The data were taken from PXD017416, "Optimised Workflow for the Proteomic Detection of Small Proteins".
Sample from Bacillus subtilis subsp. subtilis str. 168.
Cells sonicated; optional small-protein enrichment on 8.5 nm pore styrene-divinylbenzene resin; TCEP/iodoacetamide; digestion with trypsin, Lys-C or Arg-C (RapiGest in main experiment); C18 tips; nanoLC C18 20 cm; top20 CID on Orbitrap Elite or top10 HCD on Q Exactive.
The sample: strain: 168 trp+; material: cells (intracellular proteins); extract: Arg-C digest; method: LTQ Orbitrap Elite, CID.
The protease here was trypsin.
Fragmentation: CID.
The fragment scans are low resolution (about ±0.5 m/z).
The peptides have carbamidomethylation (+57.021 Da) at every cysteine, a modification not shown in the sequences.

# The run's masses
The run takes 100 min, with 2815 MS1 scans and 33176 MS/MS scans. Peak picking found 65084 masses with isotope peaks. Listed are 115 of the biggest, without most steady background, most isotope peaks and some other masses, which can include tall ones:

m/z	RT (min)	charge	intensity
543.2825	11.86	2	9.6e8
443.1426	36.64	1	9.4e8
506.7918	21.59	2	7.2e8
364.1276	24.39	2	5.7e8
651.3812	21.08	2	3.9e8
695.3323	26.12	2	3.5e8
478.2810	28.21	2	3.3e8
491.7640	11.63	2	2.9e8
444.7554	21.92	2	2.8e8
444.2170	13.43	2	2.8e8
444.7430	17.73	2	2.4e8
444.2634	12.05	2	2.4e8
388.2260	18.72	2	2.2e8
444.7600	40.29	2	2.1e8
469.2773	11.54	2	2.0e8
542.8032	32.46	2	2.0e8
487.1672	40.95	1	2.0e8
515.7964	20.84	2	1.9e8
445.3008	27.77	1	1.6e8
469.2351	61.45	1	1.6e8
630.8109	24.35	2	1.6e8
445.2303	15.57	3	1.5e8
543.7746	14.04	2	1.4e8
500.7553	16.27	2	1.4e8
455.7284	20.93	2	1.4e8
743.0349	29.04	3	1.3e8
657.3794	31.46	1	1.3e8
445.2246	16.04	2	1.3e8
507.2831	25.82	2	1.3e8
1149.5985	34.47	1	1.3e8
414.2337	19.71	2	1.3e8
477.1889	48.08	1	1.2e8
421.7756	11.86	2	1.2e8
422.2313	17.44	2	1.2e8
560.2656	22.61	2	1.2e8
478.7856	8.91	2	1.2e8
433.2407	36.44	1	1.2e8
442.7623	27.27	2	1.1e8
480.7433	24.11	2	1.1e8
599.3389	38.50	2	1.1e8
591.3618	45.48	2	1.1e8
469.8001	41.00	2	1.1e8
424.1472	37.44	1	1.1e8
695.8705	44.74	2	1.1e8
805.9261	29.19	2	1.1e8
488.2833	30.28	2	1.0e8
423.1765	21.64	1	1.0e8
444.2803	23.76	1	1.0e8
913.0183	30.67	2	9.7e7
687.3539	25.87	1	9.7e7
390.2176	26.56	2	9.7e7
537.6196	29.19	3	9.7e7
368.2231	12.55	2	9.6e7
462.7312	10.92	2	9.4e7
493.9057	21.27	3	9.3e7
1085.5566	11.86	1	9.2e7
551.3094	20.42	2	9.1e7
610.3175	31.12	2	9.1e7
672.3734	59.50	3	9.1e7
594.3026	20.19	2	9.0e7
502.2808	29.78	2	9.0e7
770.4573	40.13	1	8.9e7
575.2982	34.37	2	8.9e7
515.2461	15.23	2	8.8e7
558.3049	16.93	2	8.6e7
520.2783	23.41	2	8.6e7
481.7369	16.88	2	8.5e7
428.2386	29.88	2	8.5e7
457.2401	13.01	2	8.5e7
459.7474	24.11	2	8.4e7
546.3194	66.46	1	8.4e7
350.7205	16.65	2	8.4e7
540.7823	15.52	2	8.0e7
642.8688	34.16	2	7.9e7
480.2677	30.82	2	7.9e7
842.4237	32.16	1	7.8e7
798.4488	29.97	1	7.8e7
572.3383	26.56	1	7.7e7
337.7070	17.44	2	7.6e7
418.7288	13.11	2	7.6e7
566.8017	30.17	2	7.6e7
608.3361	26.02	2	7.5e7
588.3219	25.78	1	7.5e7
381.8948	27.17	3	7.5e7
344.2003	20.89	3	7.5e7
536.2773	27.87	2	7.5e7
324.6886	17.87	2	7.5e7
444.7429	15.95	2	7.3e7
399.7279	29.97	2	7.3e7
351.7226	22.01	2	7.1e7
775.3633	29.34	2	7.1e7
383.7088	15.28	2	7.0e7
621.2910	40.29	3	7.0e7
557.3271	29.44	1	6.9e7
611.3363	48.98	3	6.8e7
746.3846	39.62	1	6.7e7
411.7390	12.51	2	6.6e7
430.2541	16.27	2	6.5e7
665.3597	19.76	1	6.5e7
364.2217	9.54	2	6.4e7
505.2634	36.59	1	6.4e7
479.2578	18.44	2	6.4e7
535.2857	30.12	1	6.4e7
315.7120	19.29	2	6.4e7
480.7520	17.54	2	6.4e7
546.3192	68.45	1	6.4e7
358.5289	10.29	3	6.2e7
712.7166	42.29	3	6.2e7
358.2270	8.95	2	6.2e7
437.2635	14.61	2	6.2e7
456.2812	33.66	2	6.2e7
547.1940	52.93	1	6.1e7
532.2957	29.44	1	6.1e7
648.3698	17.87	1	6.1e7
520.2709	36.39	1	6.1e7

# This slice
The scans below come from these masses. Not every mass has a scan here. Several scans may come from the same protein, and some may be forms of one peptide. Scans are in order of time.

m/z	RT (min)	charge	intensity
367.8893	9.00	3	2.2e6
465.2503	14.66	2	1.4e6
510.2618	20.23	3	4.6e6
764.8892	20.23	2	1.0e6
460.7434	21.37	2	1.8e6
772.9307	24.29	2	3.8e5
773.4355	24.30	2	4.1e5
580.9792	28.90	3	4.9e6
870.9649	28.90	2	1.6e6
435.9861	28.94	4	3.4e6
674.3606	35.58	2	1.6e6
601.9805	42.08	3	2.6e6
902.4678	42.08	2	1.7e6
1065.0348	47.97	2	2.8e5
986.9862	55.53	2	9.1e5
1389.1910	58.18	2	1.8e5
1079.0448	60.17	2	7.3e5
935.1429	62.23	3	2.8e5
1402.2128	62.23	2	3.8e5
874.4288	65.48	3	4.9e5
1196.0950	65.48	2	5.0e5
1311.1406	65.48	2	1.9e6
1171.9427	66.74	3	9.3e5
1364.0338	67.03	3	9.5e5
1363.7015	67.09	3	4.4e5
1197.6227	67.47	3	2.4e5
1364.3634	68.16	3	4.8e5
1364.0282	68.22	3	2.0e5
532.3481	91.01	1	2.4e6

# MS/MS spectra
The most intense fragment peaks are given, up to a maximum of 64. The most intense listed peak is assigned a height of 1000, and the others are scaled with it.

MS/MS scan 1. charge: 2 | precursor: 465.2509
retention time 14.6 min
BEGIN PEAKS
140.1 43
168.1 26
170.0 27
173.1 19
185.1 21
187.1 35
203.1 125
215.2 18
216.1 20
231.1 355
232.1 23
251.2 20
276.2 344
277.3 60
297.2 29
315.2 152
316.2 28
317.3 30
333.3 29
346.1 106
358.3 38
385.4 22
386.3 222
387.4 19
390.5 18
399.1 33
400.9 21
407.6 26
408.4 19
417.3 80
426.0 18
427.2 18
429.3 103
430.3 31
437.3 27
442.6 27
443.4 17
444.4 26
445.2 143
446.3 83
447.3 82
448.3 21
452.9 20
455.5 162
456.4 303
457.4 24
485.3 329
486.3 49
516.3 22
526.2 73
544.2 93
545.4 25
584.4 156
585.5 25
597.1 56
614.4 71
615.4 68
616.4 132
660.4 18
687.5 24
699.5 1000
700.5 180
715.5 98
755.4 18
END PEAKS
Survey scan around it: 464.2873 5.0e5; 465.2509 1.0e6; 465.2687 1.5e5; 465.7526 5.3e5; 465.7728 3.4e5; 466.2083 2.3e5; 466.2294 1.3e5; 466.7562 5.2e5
Annotated peaks: 699.5: y7; 231.1: b2; 485.3: y5; 456.4: precursor-H2O^2; 386.3: y4; 700.5: y7 M+1; 584.4: y6; 315.2: y3; 445.2: b4; 203.1: a2; 346.1: b3; 544.2: b5; 417.3: a4; 526.2: b5-H2O; 486.3: y5 M+1; 297.2: y3-H2O; 585.5: y6 M+1; 545.4: b5 M+1; 516.3: a5; 387.4: y4 M+1; 427.2: b4-H2O
Best hit: TEDVVAPAK, 99%
From: Large ribosomal subunit protein uL10 (rplJ, P42923)

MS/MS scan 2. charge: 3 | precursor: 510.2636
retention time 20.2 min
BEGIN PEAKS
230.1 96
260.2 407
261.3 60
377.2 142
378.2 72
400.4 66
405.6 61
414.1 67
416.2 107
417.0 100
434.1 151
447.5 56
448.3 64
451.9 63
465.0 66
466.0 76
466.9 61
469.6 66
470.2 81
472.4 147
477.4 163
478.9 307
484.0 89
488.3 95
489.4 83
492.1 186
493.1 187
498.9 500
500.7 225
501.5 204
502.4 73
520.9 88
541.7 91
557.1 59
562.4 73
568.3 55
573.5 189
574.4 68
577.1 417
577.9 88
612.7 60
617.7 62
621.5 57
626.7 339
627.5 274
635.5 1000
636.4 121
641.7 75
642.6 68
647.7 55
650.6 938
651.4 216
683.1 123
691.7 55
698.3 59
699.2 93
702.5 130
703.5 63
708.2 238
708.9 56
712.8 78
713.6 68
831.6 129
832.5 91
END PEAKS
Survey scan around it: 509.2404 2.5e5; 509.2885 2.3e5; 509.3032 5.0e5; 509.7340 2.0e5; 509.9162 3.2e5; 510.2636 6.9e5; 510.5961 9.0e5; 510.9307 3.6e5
Annotated peaks: 635.5: b11^2; 650.6: y11^2; 577.1: y10^2; 260.2: y2; 478.9: b8^2; 708.2: y12^2; 573.5: y5; 477.4: y8^2; 434.1: y11^3; 377.2: b3; 702.5: y6; 683.1: b12-H2O^2; 230.1: b2; 541.7: y9^2; 574.4: y5 M+1; 448.3: b4; 703.5: y6 M+1
Best hit: NDFAKNHEALEIK, 99%
From: Large ribosomal subunit protein uL10 (rplJ, P42923)

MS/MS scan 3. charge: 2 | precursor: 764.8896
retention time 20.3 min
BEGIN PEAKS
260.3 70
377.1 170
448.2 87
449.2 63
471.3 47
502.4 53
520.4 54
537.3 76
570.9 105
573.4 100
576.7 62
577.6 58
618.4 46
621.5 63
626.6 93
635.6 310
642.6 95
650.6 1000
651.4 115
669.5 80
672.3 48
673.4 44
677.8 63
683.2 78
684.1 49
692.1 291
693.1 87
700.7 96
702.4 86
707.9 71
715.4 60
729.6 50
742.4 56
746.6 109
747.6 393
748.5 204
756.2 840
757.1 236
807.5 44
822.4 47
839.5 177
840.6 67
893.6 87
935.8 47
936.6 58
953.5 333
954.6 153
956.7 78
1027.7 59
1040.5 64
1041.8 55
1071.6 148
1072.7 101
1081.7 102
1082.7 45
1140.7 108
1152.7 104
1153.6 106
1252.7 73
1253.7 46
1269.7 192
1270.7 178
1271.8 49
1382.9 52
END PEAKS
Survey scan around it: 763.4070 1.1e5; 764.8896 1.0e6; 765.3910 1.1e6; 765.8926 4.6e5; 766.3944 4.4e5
The same neutral mass as scan 2, at another charge and at about the same time. Shared peaks include scan 2's b3, b4, b11^2, y2, y5, y6, y11^2 and y12^2.
Annotated peaks: 650.6: y11^2; 756.2: precursor-H2O^2; 953.5: y8; 635.6: b11^2; 692.1: b12^2; 1269.7: b11; 1270.7: b11 M+1; 839.5: y7; 377.1: b3; 954.6: y8 M+1; 1140.7: b10; 570.9: b10^2; 1152.7: y10; 1081.7: y9; 573.4: y5; 448.2: b4; 702.4: y6; 1252.7: b11-NH3; 707.9: y12^2; 260.3: y2; 840.6: y7 M+1; 936.6: y8-NH3; 502.4: y4; 672.3: b6-H2O; 822.4: y7-NH3; 1253.7: b11-NH3 M+1; 1082.7: y9 M+1
Best hit: NDFAKNHEALEIK, 99%
From: Large ribosomal subunit protein uL10 (rplJ, P42923)

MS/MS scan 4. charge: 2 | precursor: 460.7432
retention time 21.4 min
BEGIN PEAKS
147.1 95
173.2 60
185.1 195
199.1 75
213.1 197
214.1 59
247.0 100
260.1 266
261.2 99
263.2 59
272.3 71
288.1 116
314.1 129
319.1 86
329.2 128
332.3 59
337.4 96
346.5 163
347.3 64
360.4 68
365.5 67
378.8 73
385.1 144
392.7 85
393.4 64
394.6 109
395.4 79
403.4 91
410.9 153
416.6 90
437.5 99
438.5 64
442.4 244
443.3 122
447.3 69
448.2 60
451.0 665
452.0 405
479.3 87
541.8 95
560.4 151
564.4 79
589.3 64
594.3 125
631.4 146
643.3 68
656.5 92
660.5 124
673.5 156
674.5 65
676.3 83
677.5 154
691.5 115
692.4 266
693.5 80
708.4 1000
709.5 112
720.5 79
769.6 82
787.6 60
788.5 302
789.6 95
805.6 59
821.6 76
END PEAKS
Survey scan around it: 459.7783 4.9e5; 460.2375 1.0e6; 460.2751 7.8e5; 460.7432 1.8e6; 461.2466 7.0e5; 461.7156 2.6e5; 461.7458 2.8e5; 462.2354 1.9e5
Annotated peaks: 708.4: y6; 788.5: b7; 442.4: b4; 213.1: b2; 594.3: y5; 660.5: b6; 709.5: y6 M+1; 261.2: y2; 789.6: b7 M+1; 479.3: y4; 821.6: y7; 643.3: b6-NH3; 589.3: b5; 332.3: y3
Best hit: VLNDFAKN, 99%
From: Large ribosomal subunit protein uL10 (rplJ, P42923)

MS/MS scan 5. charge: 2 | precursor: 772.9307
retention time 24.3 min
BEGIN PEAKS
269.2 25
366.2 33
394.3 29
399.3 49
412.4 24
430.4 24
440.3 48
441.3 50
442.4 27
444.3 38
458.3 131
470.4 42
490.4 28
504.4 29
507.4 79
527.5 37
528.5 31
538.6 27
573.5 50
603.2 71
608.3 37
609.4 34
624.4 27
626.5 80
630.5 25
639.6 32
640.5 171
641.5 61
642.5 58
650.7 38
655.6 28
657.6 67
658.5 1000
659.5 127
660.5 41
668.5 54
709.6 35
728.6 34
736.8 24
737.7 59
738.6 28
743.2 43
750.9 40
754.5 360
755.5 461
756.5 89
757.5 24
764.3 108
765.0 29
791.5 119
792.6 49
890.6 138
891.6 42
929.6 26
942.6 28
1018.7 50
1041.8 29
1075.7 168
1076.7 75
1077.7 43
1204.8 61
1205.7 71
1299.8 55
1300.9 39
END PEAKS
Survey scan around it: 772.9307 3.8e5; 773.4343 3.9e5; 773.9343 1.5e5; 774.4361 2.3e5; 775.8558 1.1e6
Annotated peaks: 754.5: b8; 1075.7: y10; 890.6: y8; 791.5: y7; 764.3: precursor-H2O^2; 1076.7: y10 M+1; 1204.8: y11; 1018.7: y9; 792.6: y7 M+1; 891.6: y8 M+1; 470.4: b5; 527.5: b6; 504.4: y4; 1041.8: b11; 942.6: b10; 655.6: b7
Best hit: AGVIEGKVSTVEEVK, 99%
From: Large ribosomal subunit protein uL10 (rplJ, P42923)

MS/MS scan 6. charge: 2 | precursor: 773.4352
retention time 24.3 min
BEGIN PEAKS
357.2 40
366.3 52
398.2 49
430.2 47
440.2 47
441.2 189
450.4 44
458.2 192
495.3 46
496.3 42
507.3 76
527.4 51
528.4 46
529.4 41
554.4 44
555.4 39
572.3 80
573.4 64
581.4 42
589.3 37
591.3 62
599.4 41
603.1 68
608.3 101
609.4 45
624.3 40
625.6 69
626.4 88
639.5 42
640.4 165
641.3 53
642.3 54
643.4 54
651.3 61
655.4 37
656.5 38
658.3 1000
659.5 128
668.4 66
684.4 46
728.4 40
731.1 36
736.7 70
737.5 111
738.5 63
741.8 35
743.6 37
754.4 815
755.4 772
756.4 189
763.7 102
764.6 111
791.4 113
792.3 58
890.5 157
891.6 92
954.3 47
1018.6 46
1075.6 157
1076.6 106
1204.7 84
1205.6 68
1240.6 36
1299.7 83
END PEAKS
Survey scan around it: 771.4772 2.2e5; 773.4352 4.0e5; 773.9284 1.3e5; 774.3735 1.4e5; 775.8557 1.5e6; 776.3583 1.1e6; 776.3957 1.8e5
Annotated peaks: 754.4: b8; 890.5: y8; 1075.6: y10; 791.4: y7; 737.5: y14^2 or b8-NH3; 1076.6: y10 M+1; 763.7: precursor-H2O^2; 891.6: y8 M+1; 1204.7: y11; 1299.7: b13; 1205.6: y11 M+1; 792.3: y7 M+1; 527.4: b6; 1018.6: y9; 357.2: y3-H2O; 655.4: b7
Best hit: AGVIEGKVSTVEEVK picked at isotope +1, 99%
From: Large ribosomal subunit protein uL10 (rplJ, P42923)

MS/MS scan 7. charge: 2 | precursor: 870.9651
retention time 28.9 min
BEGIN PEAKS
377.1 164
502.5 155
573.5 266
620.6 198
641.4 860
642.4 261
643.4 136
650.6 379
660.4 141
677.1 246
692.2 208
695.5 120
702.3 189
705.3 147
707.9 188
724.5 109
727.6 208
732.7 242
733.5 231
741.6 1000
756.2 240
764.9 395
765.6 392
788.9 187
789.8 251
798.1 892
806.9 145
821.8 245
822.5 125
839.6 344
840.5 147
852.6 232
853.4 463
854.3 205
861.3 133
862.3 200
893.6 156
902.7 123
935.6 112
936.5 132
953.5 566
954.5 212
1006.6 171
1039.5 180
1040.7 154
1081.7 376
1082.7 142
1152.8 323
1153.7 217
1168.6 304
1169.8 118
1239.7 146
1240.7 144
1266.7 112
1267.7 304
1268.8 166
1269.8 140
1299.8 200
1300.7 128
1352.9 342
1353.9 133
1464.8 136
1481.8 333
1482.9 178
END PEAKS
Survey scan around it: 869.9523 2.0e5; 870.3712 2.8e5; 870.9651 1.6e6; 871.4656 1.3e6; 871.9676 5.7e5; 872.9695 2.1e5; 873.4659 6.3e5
Relative to scan 2, this peptide measures about 212.15 Da heavier. The peaks in common include that scan's y5 and y11^2. Moved by the same mass, divided by the ion's charge: scan 2's b4 to 660.4 (b6 here), b11^2 to 741.6 (b13^2 here).
Annotated peaks: 741.6: b13^2; 798.1: b14^2; 953.5: y8; 764.9: y13^2; 650.6: y11^2; 1081.7: y9; 839.6: y7; 1352.9: b12; 1481.8: b13; 1152.8: y10; 1168.6: b10; 573.5: y5; 677.1: b12^2; 821.8: y14^2; 1153.7: y10 M+1; 954.5: y8 M+1; 862.3: precursor-H2O^2; 1299.8: y11; 620.6: b11^2; 1039.5: b9; 1482.9: b13 M+1; 502.5: y4; 840.5: y7 M+1; 1239.7: b11; 1240.7: b11 M+1; 1082.7: y9 M+1; 660.4: b6; 1464.8: b13-NH3; 1353.9: b12 M+1; 936.5: y8-NH3; 1300.7: y11 M+1; 902.7: b8; 1169.8: b10 M+1; 935.6: y8-H2O
Best hit: VLNDFAKNHEALEIK, 99%
From: Large ribosomal subunit protein uL10 (rplJ, P42923)

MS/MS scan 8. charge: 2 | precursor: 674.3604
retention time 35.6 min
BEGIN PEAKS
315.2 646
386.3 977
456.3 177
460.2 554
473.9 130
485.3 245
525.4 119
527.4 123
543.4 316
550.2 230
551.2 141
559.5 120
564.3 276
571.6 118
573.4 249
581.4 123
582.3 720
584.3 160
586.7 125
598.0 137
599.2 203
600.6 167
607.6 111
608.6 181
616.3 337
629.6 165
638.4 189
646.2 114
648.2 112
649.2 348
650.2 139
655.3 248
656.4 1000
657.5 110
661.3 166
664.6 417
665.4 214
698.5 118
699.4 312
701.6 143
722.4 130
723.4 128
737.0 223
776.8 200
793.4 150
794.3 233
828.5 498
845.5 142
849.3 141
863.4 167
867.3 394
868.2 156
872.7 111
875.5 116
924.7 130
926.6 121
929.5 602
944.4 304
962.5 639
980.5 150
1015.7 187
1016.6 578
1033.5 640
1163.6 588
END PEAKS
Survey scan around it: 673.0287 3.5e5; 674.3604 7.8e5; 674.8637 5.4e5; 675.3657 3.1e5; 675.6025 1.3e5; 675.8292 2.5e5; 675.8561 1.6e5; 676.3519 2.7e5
Against scan 1, the neutral mass is about 418.22 Da heavier. The peaks in common include scan 1's y3, y4, y5, y6 and y7. Shifted by that mass: that scan's b2 to 649.2 (b6 here), b4 to 863.4 (b8 here), b5 to 962.5 (b9 here).
Annotated peaks: 386.3: y4; 582.3: y11^2; 315.2: y3; 1033.5: b10; 962.5: b9; 929.5: y9; 1163.6: y11; 1016.6: y10; 828.5: y8; 649.2: b6; 699.4: y7; 944.4: b9-H2O; 485.3: y5; 863.4: b8; 584.3: y6; 650.2: b6 M+1
Best hit: IAFSTEDVVAPAK, 99%
From: Large ribosomal subunit protein uL10 (rplJ, P42923)

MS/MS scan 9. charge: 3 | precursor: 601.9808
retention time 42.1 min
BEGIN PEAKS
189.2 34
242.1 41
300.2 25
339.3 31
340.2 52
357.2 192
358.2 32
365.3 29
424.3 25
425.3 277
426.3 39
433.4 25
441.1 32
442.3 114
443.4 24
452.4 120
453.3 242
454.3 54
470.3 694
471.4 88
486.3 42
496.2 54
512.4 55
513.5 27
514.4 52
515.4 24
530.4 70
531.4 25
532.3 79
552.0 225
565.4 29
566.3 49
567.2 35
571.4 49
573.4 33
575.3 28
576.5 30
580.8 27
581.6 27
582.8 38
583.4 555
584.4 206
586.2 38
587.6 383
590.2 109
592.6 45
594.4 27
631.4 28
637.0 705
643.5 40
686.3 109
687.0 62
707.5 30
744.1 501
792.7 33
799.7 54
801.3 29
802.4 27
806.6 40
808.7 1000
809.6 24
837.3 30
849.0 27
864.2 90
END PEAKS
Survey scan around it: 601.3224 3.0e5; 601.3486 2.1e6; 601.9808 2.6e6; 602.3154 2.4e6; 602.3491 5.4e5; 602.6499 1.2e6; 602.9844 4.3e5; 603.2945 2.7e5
Annotated peaks: 808.7: y15^2; 637.0: y12^2; 744.1: y14^2; 587.6: y11^2; 425.3: y12^3; 552.0: y10^2; 686.3: y13^2; 532.3: b5; 806.6: y7; 189.2: b2; 707.5: y6; 365.3: y3; 631.4: b6; 594.4: y5
Best hit: STEDVVAPAKVLNDFAK, 90%
From: Large ribosomal subunit protein uL10 (rplJ, P42923)

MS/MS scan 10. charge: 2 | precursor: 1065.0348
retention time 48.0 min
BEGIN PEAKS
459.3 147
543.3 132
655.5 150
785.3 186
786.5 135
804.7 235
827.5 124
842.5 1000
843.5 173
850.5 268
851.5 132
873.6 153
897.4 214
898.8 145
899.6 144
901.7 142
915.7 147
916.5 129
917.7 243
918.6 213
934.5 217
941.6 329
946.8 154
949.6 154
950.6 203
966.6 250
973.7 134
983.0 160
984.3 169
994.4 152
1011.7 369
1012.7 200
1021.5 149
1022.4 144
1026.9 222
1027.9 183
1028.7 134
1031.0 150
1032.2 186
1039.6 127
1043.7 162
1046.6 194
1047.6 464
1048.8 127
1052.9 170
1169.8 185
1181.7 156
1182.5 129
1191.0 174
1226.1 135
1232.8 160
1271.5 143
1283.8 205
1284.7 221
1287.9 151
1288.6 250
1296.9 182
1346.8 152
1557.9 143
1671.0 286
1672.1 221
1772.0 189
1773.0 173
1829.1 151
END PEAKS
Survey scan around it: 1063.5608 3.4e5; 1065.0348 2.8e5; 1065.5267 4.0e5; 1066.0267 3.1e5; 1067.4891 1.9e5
Annotated peaks: 1011.7: b9; 1671.0: b15; 1672.1: b15 M+1; 897.4: b8; 1012.7: b9 M+1; 1772.0: b16; 1773.0: b16 M+1; 1232.8: y12; 1181.7: b11; 1829.1: b17; 655.5: b6; 459.3: y5; 1557.9: b14; 1182.5: b11 M+1
Best hit: RAVEQAELNGLNDFLTGPNA, 75%; else none of these, 25%
From: Large ribosomal subunit protein uL10 (rplJ, P42923), if the peptide is right

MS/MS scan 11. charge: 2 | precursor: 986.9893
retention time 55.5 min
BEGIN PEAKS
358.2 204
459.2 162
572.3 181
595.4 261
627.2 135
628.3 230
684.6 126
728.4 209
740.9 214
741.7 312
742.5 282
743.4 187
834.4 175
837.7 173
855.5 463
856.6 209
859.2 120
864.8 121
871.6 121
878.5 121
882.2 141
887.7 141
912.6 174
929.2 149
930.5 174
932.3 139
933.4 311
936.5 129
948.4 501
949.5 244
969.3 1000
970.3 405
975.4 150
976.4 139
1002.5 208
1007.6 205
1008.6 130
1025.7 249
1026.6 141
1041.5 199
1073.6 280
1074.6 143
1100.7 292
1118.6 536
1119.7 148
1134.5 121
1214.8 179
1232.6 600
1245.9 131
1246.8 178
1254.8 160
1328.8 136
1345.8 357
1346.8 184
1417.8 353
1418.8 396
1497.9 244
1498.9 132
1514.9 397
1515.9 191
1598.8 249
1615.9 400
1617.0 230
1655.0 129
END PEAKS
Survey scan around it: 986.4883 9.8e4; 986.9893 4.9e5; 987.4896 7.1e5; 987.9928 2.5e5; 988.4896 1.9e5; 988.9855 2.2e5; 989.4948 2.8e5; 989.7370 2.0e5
Annotated peaks: 1232.6: y12; 1118.6: y11; 948.4: y9; 855.5: b8; 1615.9: b15; 1514.9: b14; 1345.8: y13; 741.7: b7; 1100.7: y11-H2O; 1025.7: b10; 1598.8: b15-NH3; 949.5: y9 M+1; 1497.9: b14-NH3; 628.3: b6; 1617.0: b15 M+1; 856.6: b8 M+1; 1007.6: b10-H2O; 358.2: y4; 1515.9: b14 M+1; 1346.8: y13 M+1; 572.3: y6; 834.4: y8; 930.5: y9-H2O; 912.6: b9; 459.2: y5; 1119.7: y11 M+1; 1026.6: b10 M+1; 1498.9: b14-NH3 M+1; 1008.6: b10-H2O M+1; 1655.0: b16-H2O
Best hit: AVEQAELNGLNDFLTGPNA, 99%
From: Large ribosomal subunit protein uL10 (rplJ, P42923)

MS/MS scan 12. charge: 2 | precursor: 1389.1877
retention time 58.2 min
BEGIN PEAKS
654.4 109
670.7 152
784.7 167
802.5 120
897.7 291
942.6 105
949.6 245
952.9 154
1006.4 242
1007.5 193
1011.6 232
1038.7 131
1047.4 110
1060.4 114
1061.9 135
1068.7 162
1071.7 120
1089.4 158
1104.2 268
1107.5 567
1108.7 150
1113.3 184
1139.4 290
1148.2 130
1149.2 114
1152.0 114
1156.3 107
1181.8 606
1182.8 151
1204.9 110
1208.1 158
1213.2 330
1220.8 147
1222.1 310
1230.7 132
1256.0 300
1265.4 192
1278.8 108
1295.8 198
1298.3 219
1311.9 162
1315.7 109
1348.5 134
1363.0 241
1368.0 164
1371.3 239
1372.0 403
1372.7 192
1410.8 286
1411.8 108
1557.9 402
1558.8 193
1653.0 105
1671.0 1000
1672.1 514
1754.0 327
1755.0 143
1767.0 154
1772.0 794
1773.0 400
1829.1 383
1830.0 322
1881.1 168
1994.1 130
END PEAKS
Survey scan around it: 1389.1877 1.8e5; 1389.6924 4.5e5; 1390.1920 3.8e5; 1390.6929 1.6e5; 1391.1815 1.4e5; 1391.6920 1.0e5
Annotated peaks: 1671.0: b15; 1772.0: b16; 1181.8: b11; 1107.5: y11; 1672.1: b15 M+1; 1557.9: b14; 1773.0: b16 M+1; 1829.1: b17; 1754.0: b16-H2O; 1830.0: b17 M+1; 1222.1: b23^2; 897.7: b8; 1410.8: b13; 949.6: y9; 1011.6: b9; 1295.8: b12; 1558.8: b14 M+1; 1265.4: b24^2; 1881.1: y18; 1068.7: b10; 1767.0: y17; 1182.8: b11 M+1; 1108.7: y11 M+1; 1220.8: y12; 1755.0: b16-H2O M+1; 1148.2: b22^2; 1994.1: y19; 1278.8: b12-NH3; 1411.8: b13 M+1; 1653.0: b15-H2O
Best hit: RAVEQAELNGLNDFLTGPNAIAFSTE, 99%
From: Large ribosomal subunit protein uL10 (rplJ, P42923)

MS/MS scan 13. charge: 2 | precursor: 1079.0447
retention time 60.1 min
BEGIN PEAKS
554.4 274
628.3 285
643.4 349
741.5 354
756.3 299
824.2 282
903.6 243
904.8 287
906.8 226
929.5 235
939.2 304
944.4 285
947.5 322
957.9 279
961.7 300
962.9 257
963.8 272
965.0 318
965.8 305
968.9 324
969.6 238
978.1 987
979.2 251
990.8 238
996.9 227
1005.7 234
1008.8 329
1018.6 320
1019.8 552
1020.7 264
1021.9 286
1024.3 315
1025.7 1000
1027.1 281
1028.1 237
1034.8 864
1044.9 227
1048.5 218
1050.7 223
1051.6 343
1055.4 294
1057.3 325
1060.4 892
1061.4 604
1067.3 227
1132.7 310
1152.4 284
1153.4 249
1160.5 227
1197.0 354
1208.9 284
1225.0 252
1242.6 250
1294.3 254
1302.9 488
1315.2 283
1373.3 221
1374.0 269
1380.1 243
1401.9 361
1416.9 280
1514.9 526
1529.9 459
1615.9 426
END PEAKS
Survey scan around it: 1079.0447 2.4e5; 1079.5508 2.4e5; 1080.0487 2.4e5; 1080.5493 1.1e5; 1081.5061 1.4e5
Against scan 11, this peptide measures about 184.11 Da heavier. Shared peaks include scan 11's b6, b7, b10, b14 and b15. Moved by the same mass: scan 11's y5 to 643.4 (y7 here), y8 to 1018.6 (y10 here), y9 to 1132.7 (y11 here), y11 to 1302.9 (y13 here), y12 to 1416.9 (y14 here).
Annotated peaks: 1025.7: b10; 1514.9: b14; 1302.9: y13; 1529.9: y15; 1615.9: b15; 741.5: b7; 643.4: y7; 1018.6: y10; 1132.7: y11; 628.3: b6; 1416.9: y14; 903.6: y9
Best hit: AVEQAELNGLNDFLTGPNAIA, 90%
From: Large ribosomal subunit protein uL10 (rplJ, P42923)

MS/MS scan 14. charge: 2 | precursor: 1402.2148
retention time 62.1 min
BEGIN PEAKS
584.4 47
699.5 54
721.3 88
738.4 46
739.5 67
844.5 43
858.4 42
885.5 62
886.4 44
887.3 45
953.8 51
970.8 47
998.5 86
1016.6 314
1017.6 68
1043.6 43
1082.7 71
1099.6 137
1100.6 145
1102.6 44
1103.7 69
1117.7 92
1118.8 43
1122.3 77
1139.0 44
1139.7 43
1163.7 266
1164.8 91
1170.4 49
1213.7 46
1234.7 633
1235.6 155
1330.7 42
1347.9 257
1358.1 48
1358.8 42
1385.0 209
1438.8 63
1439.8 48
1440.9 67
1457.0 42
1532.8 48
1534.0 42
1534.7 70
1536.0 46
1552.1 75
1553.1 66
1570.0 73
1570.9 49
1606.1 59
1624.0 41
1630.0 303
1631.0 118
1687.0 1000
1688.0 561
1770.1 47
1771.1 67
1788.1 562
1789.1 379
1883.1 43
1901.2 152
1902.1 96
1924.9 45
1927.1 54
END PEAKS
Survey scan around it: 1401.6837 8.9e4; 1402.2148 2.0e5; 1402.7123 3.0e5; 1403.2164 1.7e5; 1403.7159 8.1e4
Compared with scan 8, the neutral mass is about 1455.71 Da heavier. Recurring here: scan 8's y6, y7 and y11.
Annotated peaks: 1687.0: y17; 1234.7: y12; 1788.1: y18; 1688.0: y17 M+1; 1789.1: y18 M+1; 1016.6: y10 or b9; 1630.0: y16; 1163.7: y11; 1347.9: y13; 1235.6: y12 M+1; 1901.2: y19; 1100.6: b10-NH3; 1099.6: b10-H2O; 1631.0: y16 M+1; 1902.1: y19 M+1; 1117.7: b10; 1164.8: y11 M+1; 998.5: b9-H2O or y10-H2O; 1570.0: b15; 739.5: b7-NH3; 1438.8: b14-H2O; 885.5: b8-H2O; 699.5: y7; 1570.9: b15 M+1; 1532.8: y15; 584.4: y6; 738.4: b7-H2O; 886.4: b8-H2O M+1; 1118.8: b10 M+1; 1883.1: y19-H2O; 1624.0: b16-NH3
Best hit: ELNGLNDFLTGPNAIAFSTEDVVAPAK, 90%
From: Large ribosomal subunit protein uL10 (rplJ, P42923)

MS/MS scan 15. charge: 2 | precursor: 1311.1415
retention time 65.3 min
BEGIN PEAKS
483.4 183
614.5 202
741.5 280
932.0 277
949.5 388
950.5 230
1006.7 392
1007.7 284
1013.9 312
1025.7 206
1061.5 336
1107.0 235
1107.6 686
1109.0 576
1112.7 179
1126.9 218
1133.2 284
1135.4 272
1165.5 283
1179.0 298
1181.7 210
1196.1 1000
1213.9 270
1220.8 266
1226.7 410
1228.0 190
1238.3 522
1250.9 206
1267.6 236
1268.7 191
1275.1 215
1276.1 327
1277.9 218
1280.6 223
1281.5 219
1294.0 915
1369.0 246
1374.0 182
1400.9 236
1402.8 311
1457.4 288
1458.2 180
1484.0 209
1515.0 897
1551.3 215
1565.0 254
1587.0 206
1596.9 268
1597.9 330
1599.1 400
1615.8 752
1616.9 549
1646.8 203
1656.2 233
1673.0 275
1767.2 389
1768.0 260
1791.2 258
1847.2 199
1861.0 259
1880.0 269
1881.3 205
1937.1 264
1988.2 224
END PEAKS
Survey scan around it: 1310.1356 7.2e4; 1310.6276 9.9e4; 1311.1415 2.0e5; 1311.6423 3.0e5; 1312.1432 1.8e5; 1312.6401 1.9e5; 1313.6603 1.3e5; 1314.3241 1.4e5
Relative to scan 12, this peptide measures about 156.09 Da lighter. The peaks in common include scan 12's y9, y11, y12 and y17. Moved by the same mass: scan 12's b8 to 741.5 (b7 here), b11 to 1025.7 (b10 here), b15 to 1515.0 (b14 here), b16 to 1615.8 (b15 here), b17 to 1673.0 (b16 here).
Annotated peaks: 1515.0: b14; 1615.8: b15; 1107.6: y11; 1616.9: b15 M+1; 1599.1: b15-H2O M+1; 1006.7: y10; 1767.2: y17; 949.5: y9; 1597.9: b15-H2O; 741.5: b7; 1673.0: b16; 1596.9: y15; 1220.8: y12; 1937.1: b19-H2O; 1768.0: y17 M+1; 950.5: y9 M+1; 1025.7: b10; 483.4: y4
Best hit: AVEQAELNGLNDFLTGPNAIAFSTE, 90%
From: Large ribosomal subunit protein uL10 (rplJ, P42923)

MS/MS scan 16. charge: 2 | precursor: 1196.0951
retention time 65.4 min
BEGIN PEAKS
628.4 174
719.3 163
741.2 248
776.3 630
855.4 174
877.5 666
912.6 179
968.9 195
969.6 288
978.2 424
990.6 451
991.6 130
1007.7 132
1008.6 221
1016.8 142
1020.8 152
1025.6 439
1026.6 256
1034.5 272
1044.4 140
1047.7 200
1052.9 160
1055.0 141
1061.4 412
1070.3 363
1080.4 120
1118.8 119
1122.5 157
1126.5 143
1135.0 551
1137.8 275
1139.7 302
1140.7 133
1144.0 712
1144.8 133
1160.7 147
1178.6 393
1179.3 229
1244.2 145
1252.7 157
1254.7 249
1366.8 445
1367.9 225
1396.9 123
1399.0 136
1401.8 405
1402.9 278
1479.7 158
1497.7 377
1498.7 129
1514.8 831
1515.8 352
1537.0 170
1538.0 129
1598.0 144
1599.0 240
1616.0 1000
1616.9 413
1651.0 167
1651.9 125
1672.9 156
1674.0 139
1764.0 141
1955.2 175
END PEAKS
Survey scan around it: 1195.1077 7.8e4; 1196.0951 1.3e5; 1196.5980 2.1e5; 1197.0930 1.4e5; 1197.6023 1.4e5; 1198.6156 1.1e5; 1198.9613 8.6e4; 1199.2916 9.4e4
Relative to scan 15, the neutral mass is about 230.09 Da lighter. The two peak together, so the shorter may have broken off the longer in the ion source. Recurring here: scan 15's b7, b10, b14, b15 and b16. Shifted by that mass: that scan's y9 to 719.3 (y7 here), y10 to 776.3 (y8 here), y11 to 877.5 (y9 here), y12 to 990.6 (y10 here), y15 to 1366.8 (y13 here).
Annotated peaks: 1616.0: b15; 1514.8: b14; 877.5: y9; 776.3: y8; 990.6: y10; 1366.8: y13; 1025.6: b10; 1616.9: b15 M+1; 1401.8: b13; 1515.8: b14 M+1; 1139.7: b11; 1402.9: b13 M+1; 1137.8: y11; 1026.6: b10 M+1; 1254.7: b12; 741.2: b7; 1599.0: b15-NH3; 1367.9: y13 M+1; 1008.6: b10-NH3; 912.6: b9; 1955.2: b19; 628.4: b6; 855.4: b8; 1537.0: y15; 1651.0: y16; 719.3: y7; 1479.7: y14; 1122.5: b11-NH3; 1252.7: y12; 1672.9: b16; 1598.0: b15-H2O; 1764.0: y17; 1674.0: b16 M+1; 1140.7: b11 M+1; 1007.7: b10-H2O; 991.6: y10 M+1; 1538.0: y15 M+1; 1651.9: y16 M+1
Best hit: AVEQAELNGLNDFLTGPNAIAFS, 99%
From: Large ribosomal subunit protein uL10 (rplJ, P42923)

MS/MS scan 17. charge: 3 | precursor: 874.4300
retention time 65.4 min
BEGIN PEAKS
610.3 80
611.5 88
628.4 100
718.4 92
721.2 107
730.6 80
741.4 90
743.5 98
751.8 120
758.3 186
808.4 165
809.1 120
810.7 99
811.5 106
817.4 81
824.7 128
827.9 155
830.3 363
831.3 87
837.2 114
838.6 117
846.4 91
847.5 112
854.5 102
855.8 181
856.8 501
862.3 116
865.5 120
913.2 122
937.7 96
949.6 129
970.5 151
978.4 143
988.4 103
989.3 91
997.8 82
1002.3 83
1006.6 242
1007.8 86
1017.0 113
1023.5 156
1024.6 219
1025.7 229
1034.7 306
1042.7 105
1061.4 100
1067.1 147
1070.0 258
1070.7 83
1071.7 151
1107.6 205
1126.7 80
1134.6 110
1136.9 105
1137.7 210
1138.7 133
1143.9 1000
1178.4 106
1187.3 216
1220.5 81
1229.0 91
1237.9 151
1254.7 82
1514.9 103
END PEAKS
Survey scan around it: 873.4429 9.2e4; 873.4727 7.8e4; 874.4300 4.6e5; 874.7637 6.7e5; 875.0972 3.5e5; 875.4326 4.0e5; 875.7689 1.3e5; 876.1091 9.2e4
Same neutral mass as scan 15, at another charge and at about the same time. The peaks in common include that scan's b7, b14, y9, y10 and y11.
Annotated peaks: 1143.9: b22^2; 1034.7: b20^2; 1006.6: y10; 1025.7: b10 or b20-H2O^2; 1187.3: b23^2; 1107.6: y11; 758.3: b14^2; 1237.9: b24^2; 949.6: y9; 837.2: b16^2; 1178.4: b23-H2O^2; 1514.9: b14; 741.4: b7; 1007.8: y10 M+1; 1254.7: b12
Best hit: AVEQAELNGLNDFLTGPNAIAFSTE, 90%
From: Large ribosomal subunit protein uL10 (rplJ, P42923)

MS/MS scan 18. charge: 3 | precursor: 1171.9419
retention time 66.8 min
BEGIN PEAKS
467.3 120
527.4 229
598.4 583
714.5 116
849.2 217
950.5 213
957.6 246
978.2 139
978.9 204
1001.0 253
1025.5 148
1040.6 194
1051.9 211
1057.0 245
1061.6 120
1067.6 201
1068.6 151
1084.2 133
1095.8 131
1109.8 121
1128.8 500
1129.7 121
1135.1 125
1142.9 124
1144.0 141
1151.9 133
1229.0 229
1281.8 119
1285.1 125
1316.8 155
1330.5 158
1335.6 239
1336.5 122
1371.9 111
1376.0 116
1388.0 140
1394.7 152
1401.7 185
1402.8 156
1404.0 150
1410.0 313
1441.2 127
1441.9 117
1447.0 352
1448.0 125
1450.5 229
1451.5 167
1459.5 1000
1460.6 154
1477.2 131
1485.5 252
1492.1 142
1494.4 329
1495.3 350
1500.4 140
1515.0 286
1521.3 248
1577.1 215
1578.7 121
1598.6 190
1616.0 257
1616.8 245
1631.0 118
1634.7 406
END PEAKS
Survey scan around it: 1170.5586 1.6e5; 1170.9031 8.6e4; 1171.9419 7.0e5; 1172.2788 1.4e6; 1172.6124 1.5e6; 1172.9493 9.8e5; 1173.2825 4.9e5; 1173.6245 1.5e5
Against scan 15, the neutral mass is about 892.54 Da heavier. Shared peaks include scan 15's b10, b14 and b15. Moved by the same mass: that scan's y4 to 1376.0 (y13 here).
Annotated peaks: 598.4: y6; 1447.0: y14; 1494.4: b29^2; 1515.0: b14; 1616.0: b15; 1001.0: y20^2; 1485.5: b29-H2O^2; 1616.8: b15 M+1; 527.4: y5; 1229.0: y12 or b24-H2O^2; 950.5: y19^2; 1040.6: y10; 1401.7: b13; 1330.5: y26^2; 1402.8: b13 M+1; 1025.5: b10; 1144.0: b22^2; 978.2: b19^2; 1448.0: y14 M+1; 1578.7: b31^2; 1631.0: y16; 1376.0: y13
Best hit: AVEQAELNGLNDFLTGPNAIAFSTEDVVAPAKVL, 90%
From: Large ribosomal subunit protein uL10 (rplJ, P42923)

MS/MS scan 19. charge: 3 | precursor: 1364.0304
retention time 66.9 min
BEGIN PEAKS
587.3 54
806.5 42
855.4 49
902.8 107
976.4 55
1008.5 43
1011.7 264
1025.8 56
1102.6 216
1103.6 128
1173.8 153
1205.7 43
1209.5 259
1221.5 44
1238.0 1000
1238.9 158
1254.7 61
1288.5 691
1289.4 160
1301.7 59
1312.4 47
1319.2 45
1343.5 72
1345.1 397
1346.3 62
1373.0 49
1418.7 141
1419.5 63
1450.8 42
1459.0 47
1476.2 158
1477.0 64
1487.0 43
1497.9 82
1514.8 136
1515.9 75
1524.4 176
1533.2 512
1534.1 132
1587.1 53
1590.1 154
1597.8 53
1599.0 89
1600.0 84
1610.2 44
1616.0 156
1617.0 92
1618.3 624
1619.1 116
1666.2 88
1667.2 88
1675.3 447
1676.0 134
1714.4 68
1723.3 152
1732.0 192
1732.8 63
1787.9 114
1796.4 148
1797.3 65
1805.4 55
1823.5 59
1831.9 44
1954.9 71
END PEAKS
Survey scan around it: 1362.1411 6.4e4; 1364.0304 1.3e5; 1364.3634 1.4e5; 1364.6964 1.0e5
Against scan 18, this peptide measures about 576.27 Da heavier. Shared peaks include scan 18's b10 and b14. Shifted by that mass, divided by the ion's charge: that scan's y26^2 to 1618.3 (y31^2 here).
Annotated peaks: 1238.0: y24^2 or b24^2; 1288.5: y25^2; 1618.3: y31^2; 1533.2: y29^2; 1675.3: y32^2; 1345.1: y26^2; 1011.7: y19^2; 1209.5: y23^2; 1102.6: y10; 1732.0: y33^2; 1524.4: y29-H2O^2; 1476.2: y28^2; 1616.0: y15; 1590.1: y30^2; 1173.8: y11; 1796.4: y34^2; 1418.7: y27^2; 1514.8: b14; 1103.6: y10 M+1; 902.8: y17^2; 1617.0: y15 M+1; 1599.0: y15-NH3 or b15-NH3; 1497.9: b14-NH3; 1515.9: b14 M+1; 1254.7: b12; 1025.8: b10; 855.4: b8; 1008.5: b10-NH3; 1487.0: y14; 806.5: y7
Best hit: AVEQAELNGLNDFLTGPN[+0.9840]AIAFSTEDVVAPAKVLNDFAK, 60%; else AVEQAELNGLNDFLTGPNAIAFSTEDVVAPAKVLN[+0.9840]DFAK, 5%; else none of these, 35%
Too few site-determining ions to place the modification firmly.
From: Large ribosomal subunit protein uL10 (rplJ, P42923), if the peptide is right

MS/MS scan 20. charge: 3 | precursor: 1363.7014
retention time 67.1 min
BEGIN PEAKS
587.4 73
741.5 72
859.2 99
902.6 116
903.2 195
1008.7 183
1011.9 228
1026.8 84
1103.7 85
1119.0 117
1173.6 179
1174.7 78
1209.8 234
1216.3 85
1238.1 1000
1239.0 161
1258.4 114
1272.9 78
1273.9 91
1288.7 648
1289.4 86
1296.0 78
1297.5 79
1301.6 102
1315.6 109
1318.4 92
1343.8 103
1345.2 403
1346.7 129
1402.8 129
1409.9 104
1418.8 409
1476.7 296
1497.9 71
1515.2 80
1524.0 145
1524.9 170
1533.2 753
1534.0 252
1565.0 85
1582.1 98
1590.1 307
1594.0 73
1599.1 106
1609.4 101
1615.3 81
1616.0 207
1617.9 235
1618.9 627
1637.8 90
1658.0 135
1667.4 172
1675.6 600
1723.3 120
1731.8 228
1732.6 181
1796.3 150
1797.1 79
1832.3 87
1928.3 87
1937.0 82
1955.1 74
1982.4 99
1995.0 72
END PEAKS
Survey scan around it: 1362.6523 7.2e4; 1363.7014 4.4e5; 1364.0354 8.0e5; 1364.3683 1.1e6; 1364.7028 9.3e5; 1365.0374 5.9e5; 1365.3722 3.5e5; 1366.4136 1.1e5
Compared with scan 18, this peptide measures about 575.28 Da heavier. Shifted by that mass, divided by the ion's charge: scan 18's y6 to 1173.6 (y11 here), y10 to 1616.0 (y15 here), y26^2 to 1617.9 (y31^2 here).
Annotated peaks: 1533.2: y29^2; 1345.2: y26^2; 1617.9: y31^2; 1011.9: y19^2; 1731.8: y33^2; 1616.0: y15; 1008.7: b10-NH3; 1173.6: y11; 1796.3: y34^2; 1524.0: y29-H2O^2; 902.6: y17^2; 859.2: y16^2 or y25^3; 1103.7: y21^2; 1174.7: y11 M+1; 1272.9: y12; 1955.1: b19; 587.4: y11^2; 741.5: b7; 1497.9: b14-NH3
Best hit: AVEQAELNGLNDFLTGPNAIAFSTEDVVAPAKVLNDFAK, 90%
From: Large ribosomal subunit protein uL10 (rplJ, P42923)

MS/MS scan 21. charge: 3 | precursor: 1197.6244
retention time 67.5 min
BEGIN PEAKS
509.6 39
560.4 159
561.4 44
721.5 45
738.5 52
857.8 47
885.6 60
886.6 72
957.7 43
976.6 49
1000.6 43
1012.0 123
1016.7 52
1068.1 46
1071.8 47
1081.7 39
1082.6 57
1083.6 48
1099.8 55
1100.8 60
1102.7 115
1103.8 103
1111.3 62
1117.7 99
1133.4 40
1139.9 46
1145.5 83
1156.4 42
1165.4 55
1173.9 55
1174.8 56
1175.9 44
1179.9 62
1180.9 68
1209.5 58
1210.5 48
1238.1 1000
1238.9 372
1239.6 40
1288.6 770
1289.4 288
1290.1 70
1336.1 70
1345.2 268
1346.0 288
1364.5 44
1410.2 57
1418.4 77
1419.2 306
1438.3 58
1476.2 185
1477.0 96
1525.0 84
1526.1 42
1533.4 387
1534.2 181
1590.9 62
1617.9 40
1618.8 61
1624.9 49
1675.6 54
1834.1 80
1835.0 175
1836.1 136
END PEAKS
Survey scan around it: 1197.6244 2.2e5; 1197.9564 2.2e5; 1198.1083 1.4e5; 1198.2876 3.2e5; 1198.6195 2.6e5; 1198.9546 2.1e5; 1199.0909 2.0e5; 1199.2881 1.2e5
Relative to scan 20, the neutral mass is about 498.23 Da lighter. Shared peaks include that scan's y19^2, y26^2 and y31^2.
Annotated peaks: 1238.1: y24^2; 1288.6: y25^2; 1345.2: y26^2; 1476.2: y28^2; 1012.0: y19^2; 1102.7: y10; 1117.7: b10; 1418.4: y27^2; 1174.8: b11; 1068.1: y20^2; 1175.9: b11 M+1; 1617.9: y31^2
Best hit: ELNGLNDFLTGPNAIAFSTEDVVAPAKVLNDFAK, 90%
From: Large ribosomal subunit protein uL10 (rplJ, P42923)

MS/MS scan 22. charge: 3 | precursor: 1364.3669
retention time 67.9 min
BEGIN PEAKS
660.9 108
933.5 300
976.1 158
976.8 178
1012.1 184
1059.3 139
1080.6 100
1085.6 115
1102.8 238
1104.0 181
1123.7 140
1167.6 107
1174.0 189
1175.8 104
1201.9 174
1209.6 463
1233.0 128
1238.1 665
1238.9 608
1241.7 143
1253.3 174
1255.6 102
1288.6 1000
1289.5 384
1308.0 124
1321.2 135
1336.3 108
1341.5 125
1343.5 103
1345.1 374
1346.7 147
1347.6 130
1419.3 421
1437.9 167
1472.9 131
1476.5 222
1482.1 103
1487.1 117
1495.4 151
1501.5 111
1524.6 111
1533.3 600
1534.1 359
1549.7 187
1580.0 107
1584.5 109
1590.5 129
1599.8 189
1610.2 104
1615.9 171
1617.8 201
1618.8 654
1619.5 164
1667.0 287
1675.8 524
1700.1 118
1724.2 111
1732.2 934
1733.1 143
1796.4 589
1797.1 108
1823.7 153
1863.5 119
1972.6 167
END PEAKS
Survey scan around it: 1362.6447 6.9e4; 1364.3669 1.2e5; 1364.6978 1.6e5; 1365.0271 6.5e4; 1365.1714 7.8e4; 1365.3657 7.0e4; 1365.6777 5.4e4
Annotated peaks: 1288.6: y25^2; 1732.2: y33^2; 1238.1: y24^2 or b24^2; 1533.3: y29^2; 1796.4: y34^2; 1675.8: y32^2; 1209.6: y23^2; 1345.1: y26^2; 1476.5: y28^2; 1615.9: y15 or b15; 1972.6: b38^2; 976.1: y18^2; 1863.5: b36^2; 1487.1: y14; 1085.6: y10-NH3; 1336.3: y26-H2O^2; 1255.6: y12-NH3
Best hit: AVEQAELNGLNDFLTGPN[+0.9840]AIAFSTEDVVAPAKVLNDFAK picked at isotope +1, 35%; else AVEQAELNGLN[+0.9840]DFLTGPN[+0.9840]AIAFSTEDVVAPAKVLNDFAK, 25%; else AVEQAELN[+0.9840]GLNDFLTGPN[+0.9840]AIAFSTEDVVAPAKVLNDFAK, 15%; else none of these, 25%
From: Large ribosomal subunit protein uL10 (rplJ, P42923), if the peptide is right

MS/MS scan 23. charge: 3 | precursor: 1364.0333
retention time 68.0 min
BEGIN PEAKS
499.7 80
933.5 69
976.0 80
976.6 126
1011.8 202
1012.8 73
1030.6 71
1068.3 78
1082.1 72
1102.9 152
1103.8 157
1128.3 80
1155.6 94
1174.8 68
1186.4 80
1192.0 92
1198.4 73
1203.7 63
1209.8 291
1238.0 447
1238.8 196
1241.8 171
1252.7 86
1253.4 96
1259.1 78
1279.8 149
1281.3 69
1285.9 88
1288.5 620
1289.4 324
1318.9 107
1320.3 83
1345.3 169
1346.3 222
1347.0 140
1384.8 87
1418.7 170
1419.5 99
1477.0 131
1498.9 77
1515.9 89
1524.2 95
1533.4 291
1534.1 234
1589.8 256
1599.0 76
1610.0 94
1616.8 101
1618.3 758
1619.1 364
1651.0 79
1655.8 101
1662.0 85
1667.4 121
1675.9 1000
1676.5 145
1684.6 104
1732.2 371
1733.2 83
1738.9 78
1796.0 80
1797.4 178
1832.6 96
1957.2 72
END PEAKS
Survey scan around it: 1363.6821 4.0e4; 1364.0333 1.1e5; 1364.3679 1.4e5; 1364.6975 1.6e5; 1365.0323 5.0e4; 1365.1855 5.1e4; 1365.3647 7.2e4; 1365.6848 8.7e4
Annotated peaks: 1618.3: y31^2; 1288.5: y25^2; 1238.0: b24^2 or y24^2; 1732.2: y33^2; 1533.4: y29^2; 1209.8: y23^2; 1589.8: y30^2; 1797.4: b35-NH3^2 or b35-H2O^2; 1418.7: y27^2; 1345.3: y26^2; 1103.8: y10 or y21^2; 1279.8: y25-H2O^2; 976.6: y18^2; 1616.8: y15; 1655.8: b16-NH3; 1524.2: y29-H2O^2; 1174.8: y11
Best hit: AVEQAELNGLNDFLTGPNAIAFSTEDVVAPAKVLN[+0.9840]DFAK, 45%; else AVEQAELNGLNDFLTGPN[+0.9840]AIAFSTEDVVAPAKVLNDFAK, 30%; else none of these, 25%
Too few site-determining ions to place the modification firmly.
From: Large ribosomal subunit protein uL10 (rplJ, P42923), if the peptide is right

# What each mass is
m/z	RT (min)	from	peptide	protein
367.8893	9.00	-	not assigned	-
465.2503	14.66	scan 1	TEDVVAPAK	rplJ
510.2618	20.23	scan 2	NDFAKNHEALEIK	rplJ
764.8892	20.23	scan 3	NDFAKNHEALEIK	rplJ
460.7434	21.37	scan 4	VLNDFAKN	rplJ
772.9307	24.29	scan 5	AGVIEGKVSTVEEVK	rplJ
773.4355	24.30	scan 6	AGVIEGKVSTVEEVK picked at isotope +1	rplJ
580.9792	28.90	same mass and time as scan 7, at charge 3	VLNDFAKNHEALEIK	rplJ
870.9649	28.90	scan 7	VLNDFAKNHEALEIK	rplJ
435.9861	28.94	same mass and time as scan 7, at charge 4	VLNDFAKNHEALEIK	rplJ
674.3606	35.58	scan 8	IAFSTEDVVAPAK	rplJ
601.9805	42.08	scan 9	STEDVVAPAKVLNDFAK	rplJ
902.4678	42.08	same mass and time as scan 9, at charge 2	STEDVVAPAKVLNDFAK	rplJ
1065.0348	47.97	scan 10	RAVEQAELNGLNDFLTGPNA (uncertain)	rplJ, if the peptide is right
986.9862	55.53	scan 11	AVEQAELNGLNDFLTGPNA	rplJ
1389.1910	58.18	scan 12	RAVEQAELNGLNDFLTGPNAIAFSTE	rplJ
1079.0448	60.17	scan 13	AVEQAELNGLNDFLTGPNAIA	rplJ
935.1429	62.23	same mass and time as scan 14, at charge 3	ELNGLNDFLTGPNAIAFSTEDVVAPAK	rplJ
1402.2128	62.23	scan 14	ELNGLNDFLTGPNAIAFSTEDVVAPAK	rplJ
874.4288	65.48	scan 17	AVEQAELNGLNDFLTGPNAIAFSTE	rplJ
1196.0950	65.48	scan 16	AVEQAELNGLNDFLTGPNAIAFS	rplJ
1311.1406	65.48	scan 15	AVEQAELNGLNDFLTGPNAIAFSTE	rplJ
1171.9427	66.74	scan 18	AVEQAELNGLNDFLTGPNAIAFSTEDVVAPAKVL	rplJ
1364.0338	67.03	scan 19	AVEQAELNGLNDFLTGPN[+0.9840]AIAFSTEDVVAPAKVLNDFAK (uncertain)	rplJ, if the peptide is right
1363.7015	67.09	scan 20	AVEQAELNGLNDFLTGPNAIAFSTEDVVAPAKVLNDFAK	rplJ
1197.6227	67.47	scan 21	ELNGLNDFLTGPNAIAFSTEDVVAPAKVLNDFAK	rplJ
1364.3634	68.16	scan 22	AVEQAELNGLNDFLTGPN[+0.9840]AIAFSTEDVVAPAKVLNDFAK picked at isotope +1 (only a guess)	rplJ, if the peptide is right
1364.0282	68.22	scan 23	AVEQAELNGLNDFLTGPNAIAFSTEDVVAPAKVLN[+0.9840]DFAK (only a guess)	rplJ, if the peptide is right
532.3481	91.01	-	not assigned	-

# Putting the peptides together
- Scans 1, 2, 3, 4, 5, 6, 7, 8, 9, 11, 12, 13, 14, 15, 16, 17, 18, 20 and 21: 16 peptides of Large ribosomal subunit protein uL10 (rplJ, P42923). These scans cover residues 62-124 of its 166 residues. Scans 10, 19, 22 and 23 may belong here too.